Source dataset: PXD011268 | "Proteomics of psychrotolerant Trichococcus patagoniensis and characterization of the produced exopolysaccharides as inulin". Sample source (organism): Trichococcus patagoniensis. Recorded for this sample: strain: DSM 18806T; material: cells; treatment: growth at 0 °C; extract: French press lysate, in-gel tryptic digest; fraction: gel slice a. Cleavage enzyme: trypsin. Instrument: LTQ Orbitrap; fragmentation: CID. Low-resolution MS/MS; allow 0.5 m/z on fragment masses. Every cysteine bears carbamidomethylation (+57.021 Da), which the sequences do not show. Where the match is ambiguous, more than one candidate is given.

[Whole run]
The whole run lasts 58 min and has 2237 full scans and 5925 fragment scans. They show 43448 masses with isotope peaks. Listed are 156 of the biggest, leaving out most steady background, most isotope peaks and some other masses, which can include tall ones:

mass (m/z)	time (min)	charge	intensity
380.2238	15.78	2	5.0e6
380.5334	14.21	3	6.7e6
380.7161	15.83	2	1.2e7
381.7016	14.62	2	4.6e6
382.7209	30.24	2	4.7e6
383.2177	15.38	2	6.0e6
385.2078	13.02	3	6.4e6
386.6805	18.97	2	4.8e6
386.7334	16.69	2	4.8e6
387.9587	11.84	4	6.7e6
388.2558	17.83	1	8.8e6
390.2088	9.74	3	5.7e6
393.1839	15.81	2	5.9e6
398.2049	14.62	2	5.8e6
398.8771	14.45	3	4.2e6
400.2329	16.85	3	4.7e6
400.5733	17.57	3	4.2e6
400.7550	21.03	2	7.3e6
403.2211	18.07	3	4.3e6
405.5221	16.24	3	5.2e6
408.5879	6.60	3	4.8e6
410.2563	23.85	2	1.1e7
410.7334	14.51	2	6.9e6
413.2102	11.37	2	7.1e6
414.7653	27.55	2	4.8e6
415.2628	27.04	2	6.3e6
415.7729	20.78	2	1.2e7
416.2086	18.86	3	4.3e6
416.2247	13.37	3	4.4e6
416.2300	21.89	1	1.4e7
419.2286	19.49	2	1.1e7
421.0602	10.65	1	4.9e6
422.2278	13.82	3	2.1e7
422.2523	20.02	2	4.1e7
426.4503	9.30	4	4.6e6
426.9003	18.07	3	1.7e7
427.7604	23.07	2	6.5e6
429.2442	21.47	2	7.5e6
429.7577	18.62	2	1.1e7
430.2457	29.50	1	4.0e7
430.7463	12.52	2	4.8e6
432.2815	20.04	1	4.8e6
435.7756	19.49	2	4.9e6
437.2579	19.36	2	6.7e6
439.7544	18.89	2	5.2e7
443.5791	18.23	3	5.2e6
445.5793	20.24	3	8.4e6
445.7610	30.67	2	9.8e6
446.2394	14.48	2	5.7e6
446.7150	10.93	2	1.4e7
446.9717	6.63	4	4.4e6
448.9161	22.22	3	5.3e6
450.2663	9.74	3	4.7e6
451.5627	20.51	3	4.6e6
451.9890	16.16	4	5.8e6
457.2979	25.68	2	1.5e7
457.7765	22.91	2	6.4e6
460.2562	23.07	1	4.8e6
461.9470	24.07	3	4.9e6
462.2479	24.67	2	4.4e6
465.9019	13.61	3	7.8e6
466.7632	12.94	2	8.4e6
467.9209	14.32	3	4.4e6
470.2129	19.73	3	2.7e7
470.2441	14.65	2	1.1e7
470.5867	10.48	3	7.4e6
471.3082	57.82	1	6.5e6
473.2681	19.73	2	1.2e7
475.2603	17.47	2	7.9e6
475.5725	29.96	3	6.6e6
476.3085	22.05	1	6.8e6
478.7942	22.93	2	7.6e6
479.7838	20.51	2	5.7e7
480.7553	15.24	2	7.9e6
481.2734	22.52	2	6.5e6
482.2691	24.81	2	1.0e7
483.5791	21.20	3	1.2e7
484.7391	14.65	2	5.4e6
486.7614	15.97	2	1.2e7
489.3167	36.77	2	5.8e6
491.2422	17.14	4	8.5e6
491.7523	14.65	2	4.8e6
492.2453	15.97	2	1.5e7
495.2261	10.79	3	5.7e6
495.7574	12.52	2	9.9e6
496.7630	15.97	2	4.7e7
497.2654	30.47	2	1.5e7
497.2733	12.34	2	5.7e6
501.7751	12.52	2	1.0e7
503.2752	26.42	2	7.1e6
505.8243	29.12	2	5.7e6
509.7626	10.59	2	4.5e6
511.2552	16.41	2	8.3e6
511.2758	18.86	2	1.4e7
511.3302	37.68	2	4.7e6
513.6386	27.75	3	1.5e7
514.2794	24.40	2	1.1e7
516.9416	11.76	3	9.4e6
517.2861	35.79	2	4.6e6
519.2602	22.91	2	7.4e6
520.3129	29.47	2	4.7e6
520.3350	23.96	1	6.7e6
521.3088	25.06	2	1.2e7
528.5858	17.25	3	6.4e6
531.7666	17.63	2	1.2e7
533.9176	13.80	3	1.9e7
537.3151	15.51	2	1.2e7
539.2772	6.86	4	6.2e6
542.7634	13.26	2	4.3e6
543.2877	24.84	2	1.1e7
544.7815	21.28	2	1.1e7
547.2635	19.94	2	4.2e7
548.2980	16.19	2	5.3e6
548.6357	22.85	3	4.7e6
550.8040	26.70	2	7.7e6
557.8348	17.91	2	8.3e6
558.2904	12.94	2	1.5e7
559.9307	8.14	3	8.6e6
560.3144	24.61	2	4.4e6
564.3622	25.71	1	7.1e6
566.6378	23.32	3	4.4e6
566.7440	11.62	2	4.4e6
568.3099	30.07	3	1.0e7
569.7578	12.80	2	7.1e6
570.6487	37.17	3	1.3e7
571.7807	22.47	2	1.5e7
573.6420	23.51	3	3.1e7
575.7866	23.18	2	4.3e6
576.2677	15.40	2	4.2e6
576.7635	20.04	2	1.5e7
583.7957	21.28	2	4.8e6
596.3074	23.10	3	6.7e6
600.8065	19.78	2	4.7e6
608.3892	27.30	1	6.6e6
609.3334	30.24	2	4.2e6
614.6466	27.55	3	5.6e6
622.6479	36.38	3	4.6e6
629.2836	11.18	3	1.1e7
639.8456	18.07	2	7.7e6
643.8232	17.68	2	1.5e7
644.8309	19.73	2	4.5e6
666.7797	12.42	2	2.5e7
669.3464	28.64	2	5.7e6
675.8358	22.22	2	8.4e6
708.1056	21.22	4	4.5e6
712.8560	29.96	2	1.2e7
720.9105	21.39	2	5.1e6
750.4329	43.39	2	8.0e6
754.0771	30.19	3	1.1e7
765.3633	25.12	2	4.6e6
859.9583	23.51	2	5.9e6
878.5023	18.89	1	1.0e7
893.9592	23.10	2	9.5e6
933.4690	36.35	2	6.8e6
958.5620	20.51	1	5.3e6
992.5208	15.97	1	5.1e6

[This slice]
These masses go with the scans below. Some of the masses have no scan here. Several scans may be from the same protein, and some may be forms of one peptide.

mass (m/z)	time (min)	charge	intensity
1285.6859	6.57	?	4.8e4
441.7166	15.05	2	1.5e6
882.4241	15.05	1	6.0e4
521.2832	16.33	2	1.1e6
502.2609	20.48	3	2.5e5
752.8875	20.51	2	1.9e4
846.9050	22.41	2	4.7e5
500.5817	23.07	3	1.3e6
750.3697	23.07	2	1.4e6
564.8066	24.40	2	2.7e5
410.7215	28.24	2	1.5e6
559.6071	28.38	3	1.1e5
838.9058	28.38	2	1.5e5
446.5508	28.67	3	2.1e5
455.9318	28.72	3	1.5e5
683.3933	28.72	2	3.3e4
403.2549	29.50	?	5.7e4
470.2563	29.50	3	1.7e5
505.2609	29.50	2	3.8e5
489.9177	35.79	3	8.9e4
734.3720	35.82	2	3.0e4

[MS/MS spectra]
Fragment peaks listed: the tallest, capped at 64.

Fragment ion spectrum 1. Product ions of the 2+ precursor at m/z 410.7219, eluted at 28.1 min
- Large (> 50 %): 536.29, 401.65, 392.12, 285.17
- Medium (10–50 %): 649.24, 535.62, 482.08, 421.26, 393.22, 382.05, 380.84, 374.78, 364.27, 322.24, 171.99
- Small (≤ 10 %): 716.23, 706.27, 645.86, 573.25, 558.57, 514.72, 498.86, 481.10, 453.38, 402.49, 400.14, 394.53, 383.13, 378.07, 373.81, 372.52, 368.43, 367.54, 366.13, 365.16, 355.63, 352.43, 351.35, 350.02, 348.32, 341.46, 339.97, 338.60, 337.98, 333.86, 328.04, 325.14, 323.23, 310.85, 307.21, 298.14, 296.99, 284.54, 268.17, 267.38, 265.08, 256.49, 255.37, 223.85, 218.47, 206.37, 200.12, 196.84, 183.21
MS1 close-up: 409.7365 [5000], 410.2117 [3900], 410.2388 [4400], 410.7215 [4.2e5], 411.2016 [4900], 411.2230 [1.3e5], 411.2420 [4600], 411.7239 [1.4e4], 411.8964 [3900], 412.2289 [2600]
Interpretation: NGIDVFR
Assignment confidence: confident
Protein: Pyruvate carboxylase (C8U37_10548, A0A2T5IMW3)
Interpreted peaks: 536.29: y4, 401.65: prec-H2O++, 285.17: b3, 649.24: y5, 322.24: y2, 421.26: y3, 171.99: b2, 706.27: y6, 400.14: b4

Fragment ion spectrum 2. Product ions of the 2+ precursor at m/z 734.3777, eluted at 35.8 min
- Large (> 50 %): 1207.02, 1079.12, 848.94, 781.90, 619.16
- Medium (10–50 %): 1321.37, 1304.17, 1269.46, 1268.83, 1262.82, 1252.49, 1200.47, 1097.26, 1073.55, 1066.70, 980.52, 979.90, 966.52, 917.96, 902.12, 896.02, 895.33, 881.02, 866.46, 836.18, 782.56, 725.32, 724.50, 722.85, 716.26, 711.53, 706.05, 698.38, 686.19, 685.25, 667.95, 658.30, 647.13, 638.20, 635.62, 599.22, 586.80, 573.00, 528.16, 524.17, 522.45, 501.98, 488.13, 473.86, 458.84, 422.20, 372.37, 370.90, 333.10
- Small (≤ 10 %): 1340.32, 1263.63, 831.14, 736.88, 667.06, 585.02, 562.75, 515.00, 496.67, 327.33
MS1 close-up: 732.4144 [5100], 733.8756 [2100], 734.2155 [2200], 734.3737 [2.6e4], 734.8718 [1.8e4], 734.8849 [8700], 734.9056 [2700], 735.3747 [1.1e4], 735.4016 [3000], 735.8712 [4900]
Interpretation: VVGDMALYMVQNK
Assignment confidence: confident
Protein: Pyruvate carboxylase (C8U37_10548, A0A2T5IMW3)
Interpreted peaks: 619.16: y5, 781.90: y6, 1079.12: b10, 895.33: y7, 686.19: b7, 685.25: y12++, 1097.26: y9, 1321.37: b12, 488.13: y4, 1269.46: y11, 966.52: y8, 725.32: prec-H2O++, 370.90: b4, 501.98: b5, 573.00: b6

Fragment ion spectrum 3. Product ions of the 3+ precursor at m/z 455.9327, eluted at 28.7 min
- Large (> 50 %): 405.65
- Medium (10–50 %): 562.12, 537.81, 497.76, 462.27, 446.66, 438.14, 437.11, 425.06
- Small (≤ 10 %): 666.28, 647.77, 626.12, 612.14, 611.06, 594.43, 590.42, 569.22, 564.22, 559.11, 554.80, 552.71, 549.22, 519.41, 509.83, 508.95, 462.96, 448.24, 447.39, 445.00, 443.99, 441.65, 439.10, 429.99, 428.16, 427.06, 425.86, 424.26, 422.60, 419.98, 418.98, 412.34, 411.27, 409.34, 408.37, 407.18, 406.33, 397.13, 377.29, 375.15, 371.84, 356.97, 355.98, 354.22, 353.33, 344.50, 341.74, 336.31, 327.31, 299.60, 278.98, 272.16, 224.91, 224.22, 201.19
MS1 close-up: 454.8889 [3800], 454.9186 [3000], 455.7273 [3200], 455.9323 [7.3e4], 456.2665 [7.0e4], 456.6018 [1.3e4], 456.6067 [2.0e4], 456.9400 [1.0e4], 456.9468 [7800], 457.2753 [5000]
Interpretation: ELEALGAHTIAIK
Assignment confidence: confident
Protein: Pyruvate carboxylase (C8U37_10548, A0A2T5IMW3)
Interpreted peaks: 405.65: y8++, 497.76: y10++, 425.06: b4-H2O, 562.12: y11++

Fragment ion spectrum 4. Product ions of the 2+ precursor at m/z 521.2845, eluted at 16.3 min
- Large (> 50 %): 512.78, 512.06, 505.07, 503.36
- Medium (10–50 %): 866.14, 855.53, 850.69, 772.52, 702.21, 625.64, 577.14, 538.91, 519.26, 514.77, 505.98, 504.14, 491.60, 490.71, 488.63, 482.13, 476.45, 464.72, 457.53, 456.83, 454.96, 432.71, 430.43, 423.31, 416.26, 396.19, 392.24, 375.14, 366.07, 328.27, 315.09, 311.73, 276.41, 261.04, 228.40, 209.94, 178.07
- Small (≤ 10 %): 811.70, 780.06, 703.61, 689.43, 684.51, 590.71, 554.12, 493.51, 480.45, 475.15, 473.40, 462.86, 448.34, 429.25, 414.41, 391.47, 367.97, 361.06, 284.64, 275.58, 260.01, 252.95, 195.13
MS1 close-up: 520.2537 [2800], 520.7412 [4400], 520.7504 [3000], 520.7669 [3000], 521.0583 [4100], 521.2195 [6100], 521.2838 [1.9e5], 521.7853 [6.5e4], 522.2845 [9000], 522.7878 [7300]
Interpretation: unassigned

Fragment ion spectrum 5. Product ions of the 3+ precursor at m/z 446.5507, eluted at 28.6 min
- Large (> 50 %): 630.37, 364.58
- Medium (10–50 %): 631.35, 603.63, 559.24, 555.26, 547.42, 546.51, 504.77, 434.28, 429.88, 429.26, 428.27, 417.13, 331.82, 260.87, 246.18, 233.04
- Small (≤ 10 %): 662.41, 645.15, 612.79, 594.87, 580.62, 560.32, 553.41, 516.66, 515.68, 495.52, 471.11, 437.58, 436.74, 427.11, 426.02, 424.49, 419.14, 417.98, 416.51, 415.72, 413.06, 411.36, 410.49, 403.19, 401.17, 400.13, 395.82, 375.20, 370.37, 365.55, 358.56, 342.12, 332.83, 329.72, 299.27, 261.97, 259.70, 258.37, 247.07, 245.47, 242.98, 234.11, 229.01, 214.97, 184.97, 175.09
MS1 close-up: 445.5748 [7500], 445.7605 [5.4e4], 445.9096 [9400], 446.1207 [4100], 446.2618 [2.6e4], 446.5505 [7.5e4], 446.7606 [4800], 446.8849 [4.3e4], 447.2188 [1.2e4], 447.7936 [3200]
Interpretation: LDTPTFFHGM(+15.99)R
Assignment confidence: possible
Protein: Pyruvate carboxylase (C8U37_10548, A0A2T5IMW3), if the peptide is right
Interpreted peaks: 555.26: y9++, 546.51: y9-H2O++, 504.77: y8++, 175.09: y1

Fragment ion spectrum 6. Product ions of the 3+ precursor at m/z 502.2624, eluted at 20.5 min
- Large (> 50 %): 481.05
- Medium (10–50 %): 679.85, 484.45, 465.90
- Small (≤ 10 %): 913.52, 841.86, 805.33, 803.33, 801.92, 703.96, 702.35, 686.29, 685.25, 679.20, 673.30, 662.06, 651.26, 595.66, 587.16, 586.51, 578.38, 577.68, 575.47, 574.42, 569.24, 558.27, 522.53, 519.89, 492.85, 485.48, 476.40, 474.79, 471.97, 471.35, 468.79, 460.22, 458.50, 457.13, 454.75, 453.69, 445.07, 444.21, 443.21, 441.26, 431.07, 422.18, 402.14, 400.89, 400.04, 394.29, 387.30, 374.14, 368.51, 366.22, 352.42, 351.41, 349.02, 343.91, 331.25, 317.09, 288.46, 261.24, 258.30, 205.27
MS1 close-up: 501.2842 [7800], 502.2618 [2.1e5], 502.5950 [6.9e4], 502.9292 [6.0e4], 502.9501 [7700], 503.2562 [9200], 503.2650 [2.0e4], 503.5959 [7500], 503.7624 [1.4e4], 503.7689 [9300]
Interpretation: M(+15.99)GEQIEVQIEKGK
Assignment confidence: confident
Protein: Pyruvate carboxylase (C8U37_10548, A0A2T5IMW3)
Interpreted peaks: 679.85: b12++ or y12++, 465.90: y8++, 651.26: b11++ or y11++, 586.51: y10++, 702.35: y6, 558.27: b5-NH3

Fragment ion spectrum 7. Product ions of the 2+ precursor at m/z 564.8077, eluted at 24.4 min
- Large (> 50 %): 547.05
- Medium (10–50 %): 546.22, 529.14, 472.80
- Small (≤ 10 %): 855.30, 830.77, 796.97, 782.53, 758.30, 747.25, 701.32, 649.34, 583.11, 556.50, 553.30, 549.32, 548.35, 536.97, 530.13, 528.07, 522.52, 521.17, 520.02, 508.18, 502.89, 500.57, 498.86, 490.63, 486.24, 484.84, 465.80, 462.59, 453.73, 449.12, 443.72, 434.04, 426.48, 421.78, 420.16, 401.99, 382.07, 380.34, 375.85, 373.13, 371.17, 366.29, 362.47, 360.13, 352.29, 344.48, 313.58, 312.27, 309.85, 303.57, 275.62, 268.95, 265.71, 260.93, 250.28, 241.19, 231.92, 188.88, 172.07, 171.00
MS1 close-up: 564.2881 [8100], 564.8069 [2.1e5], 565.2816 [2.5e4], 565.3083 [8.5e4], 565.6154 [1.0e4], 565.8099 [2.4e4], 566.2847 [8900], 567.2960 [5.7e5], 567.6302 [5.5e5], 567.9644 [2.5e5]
Interpretation: unidentified

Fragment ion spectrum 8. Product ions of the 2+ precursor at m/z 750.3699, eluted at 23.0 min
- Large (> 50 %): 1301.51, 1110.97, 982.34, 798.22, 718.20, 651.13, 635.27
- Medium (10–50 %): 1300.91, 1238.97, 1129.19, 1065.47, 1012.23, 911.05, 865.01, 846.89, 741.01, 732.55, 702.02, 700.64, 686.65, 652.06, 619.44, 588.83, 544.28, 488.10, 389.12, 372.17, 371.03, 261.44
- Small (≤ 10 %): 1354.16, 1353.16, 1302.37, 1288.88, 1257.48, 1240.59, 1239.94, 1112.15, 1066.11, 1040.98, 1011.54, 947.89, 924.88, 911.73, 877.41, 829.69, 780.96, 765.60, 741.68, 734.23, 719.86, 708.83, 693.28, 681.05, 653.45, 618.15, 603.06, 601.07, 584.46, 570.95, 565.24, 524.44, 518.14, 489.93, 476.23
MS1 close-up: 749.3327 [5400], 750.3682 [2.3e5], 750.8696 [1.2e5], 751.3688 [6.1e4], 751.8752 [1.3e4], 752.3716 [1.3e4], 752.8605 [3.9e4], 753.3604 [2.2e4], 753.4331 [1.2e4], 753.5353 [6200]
Relative to scan 2, this peptide measures about 31.98 Da heavier. Shared peaks include scan 2's b4 and y4. Moved by the same mass: scan 2's y9 to 1129.19, y11 to 1301.51.
Interpretation: VVGDM(+15.99)ALYM(+15.99)VQNK
Assignment confidence: confident
Protein: Pyruvate carboxylase (C8U37_10548, A0A2T5IMW3)
Interpreted peaks: 1301.51: y11, 798.22: y6, 651.13: y11++, 982.34: y8, 635.27: y5, 865.01: b8, 702.02: b7, 1129.19: y9, 1012.23: b9, 371.03: b4, 911.05: y7, 741.01: prec-H2O++, 389.12: y3, 488.10: y4, 700.64: y12++, 570.95: b6-H2O, 565.24: y9++, 1302.37: y11 iso1, 518.14: b5, 618.15: y5-NH3, 489.93: a5

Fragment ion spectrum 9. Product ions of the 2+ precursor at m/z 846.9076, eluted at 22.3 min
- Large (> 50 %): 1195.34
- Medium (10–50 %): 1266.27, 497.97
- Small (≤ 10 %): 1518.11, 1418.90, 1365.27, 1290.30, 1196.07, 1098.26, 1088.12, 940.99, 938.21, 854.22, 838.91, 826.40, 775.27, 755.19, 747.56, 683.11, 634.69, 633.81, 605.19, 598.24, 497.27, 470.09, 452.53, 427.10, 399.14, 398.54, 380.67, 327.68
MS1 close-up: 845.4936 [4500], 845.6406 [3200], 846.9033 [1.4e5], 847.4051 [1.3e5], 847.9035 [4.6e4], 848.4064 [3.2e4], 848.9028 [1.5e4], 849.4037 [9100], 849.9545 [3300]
Interpretation: VVEVAPCVSM(+15.99)SDEVR
Assignment confidence: confident
Protein: Pyruvate carboxylase (C8U37_10548, A0A2T5IMW3)
Interpreted peaks: 1195.34: y10, 1266.27: y11, 497.97: b5, 633.81: y11++, 747.56: y13++, 598.24: y10++, 683.11: y12++, 1365.27: y12, 399.14: a4, 427.10: b4, 470.09: a5, 854.22: b8, 1290.30: b12, 755.19: b7

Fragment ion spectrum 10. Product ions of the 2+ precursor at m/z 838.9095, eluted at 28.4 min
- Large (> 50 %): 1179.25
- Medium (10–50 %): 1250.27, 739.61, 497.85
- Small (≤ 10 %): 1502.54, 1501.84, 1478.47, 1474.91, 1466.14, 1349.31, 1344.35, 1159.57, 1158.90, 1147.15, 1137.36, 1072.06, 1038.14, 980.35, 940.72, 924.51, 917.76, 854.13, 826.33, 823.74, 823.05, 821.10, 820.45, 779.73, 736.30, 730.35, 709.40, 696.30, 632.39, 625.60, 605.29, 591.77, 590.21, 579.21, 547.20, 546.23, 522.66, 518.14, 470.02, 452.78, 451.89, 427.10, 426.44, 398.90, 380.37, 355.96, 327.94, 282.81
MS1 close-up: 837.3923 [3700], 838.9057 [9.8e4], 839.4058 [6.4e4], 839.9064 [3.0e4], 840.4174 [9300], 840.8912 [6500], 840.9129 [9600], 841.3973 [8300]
Relative to scan 9, the neutral mass is about 16.00 Da lighter. The peaks in common include that scan's b4, b5 and b8. Moved by the same mass, divided by the ion's charge: scan 9's y10 to 1179.25, y10++ to 590.21, y11 to 1250.27, y11++ to 625.60, y12 to 1349.31.
Interpretation: VVEVAPCVSMSDEVR
Assignment confidence: confident
Protein: Pyruvate carboxylase (C8U37_10548, A0A2T5IMW3)
Interpreted peaks: 1179.25: y10, 497.85: b5, 1250.27: y11, 739.61: y13++, 398.90: a4, 854.13: b8, 823.05: y7, 427.10: b4, 625.60: y11++, 1349.31: y12, 470.02: a5, 590.21: y10++, 327.94: b3, 518.14: y4

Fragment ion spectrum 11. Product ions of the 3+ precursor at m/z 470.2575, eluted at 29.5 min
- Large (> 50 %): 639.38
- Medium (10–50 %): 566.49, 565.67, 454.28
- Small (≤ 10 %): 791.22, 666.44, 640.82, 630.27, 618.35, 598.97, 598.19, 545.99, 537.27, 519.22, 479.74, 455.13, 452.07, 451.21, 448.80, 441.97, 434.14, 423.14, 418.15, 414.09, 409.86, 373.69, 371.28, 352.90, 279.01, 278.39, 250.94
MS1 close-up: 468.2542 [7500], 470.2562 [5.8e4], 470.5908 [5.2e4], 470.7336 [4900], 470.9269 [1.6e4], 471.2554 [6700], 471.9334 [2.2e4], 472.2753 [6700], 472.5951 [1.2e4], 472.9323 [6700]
Interpretation: MFGDIVKVTPSSK
Assignment confidence: confident
Protein: Pyruvate carboxylase (C8U37_10548, A0A2T5IMW3)
Interpreted peaks: 639.38: y12++, 565.67: y11++, 250.94: a2, 279.01: b2, 451.21: b4

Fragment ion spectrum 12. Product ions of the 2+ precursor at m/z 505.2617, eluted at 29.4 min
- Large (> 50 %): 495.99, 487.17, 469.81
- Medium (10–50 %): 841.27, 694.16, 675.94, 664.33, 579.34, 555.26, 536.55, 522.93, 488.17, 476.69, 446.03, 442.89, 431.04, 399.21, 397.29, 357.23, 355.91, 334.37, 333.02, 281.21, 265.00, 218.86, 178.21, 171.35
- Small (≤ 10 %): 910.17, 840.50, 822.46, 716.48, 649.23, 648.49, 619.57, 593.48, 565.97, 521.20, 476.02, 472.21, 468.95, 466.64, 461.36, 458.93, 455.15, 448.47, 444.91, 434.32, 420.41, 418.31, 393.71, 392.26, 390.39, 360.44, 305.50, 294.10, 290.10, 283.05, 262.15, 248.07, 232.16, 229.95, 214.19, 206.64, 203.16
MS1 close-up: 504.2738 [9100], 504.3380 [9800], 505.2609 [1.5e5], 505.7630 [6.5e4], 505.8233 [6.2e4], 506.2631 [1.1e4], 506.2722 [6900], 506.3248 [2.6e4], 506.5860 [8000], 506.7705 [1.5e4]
Interpretation: unassigned

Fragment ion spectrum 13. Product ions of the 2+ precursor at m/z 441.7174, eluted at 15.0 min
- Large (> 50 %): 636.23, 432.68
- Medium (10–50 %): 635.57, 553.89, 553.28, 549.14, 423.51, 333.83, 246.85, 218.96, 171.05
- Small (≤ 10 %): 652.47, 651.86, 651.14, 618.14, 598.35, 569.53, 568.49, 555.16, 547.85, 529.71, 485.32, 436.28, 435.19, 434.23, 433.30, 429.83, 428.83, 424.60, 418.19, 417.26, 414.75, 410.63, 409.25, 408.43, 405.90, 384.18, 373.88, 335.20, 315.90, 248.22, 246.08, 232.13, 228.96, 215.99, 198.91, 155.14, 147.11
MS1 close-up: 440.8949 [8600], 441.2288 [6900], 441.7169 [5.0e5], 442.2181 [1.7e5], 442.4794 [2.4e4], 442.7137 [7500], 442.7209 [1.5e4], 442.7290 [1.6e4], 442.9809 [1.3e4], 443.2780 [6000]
Interpretation: DMSITSTK
Assignment confidence: confident
Protein: Pyruvate carboxylase (C8U37_10548, A0A2T5IMW3)
Interpreted peaks: 636.23: y6, 432.68: prec-H2O++, 246.85: b2, 218.96: a2, 549.14: y5, 333.83: b3, 436.28: y4, 418.19: y4-H2O, 335.20: y3, 315.90: b3-H2O, 248.22: y2

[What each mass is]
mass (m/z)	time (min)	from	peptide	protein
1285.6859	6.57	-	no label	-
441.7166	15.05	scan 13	DMSITSTK	Pyruvate carboxylase (A0A2T5IMW3)
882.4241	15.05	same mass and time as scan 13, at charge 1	DMSITSTK	Pyruvate carboxylase (A0A2T5IMW3)
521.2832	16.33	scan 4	no label	-
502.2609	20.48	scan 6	M(+15.99)GEQIEVQIEKGK	Pyruvate carboxylase (A0A2T5IMW3)
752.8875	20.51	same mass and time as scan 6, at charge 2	M(+15.99)GEQIEVQIEKGK	Pyruvate carboxylase (A0A2T5IMW3)
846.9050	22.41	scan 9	VVEVAPCVSM(+15.99)SDEVR	Pyruvate carboxylase (A0A2T5IMW3)
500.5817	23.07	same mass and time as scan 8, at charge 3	VVGDM(+15.99)ALYM(+15.99)VQNK	Pyruvate carboxylase (A0A2T5IMW3)
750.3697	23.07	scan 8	VVGDM(+15.99)ALYM(+15.99)VQNK	Pyruvate carboxylase (A0A2T5IMW3)
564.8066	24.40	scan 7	no label	-
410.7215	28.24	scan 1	NGIDVFR	Pyruvate carboxylase (A0A2T5IMW3)
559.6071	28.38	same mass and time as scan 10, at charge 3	VVEVAPCVSMSDEVR	Pyruvate carboxylase (A0A2T5IMW3)
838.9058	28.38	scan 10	VVEVAPCVSMSDEVR	Pyruvate carboxylase (A0A2T5IMW3)
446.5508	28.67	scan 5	LDTPTFFHGM(+15.99)R (only a guess)	Pyruvate carboxylase (A0A2T5IMW3), if the peptide is right
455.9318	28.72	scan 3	ELEALGAHTIAIK	Pyruvate carboxylase (A0A2T5IMW3)
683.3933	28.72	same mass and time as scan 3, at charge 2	ELEALGAHTIAIK	Pyruvate carboxylase (A0A2T5IMW3)
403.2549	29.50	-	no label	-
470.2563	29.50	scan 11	MFGDIVKVTPSSK	Pyruvate carboxylase (A0A2T5IMW3)
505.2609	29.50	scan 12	no label	-
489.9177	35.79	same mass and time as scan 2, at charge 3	VVGDMALYMVQNK	Pyruvate carboxylase (A0A2T5IMW3)
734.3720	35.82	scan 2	VVGDMALYMVQNK	Pyruvate carboxylase (A0A2T5IMW3)

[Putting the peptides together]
- Scans 1, 2, 3, 6, 8, 9, 10, 11 and 13: 7 peptides of Pyruvate carboxylase (C8U37_10548, A0A2T5IMW3). These scans cover residues 238-252, 635-641, 695-707, 863-888, 1007-1019 and 1054-1061 of its 1143 residues. Scan 5 may belong here too.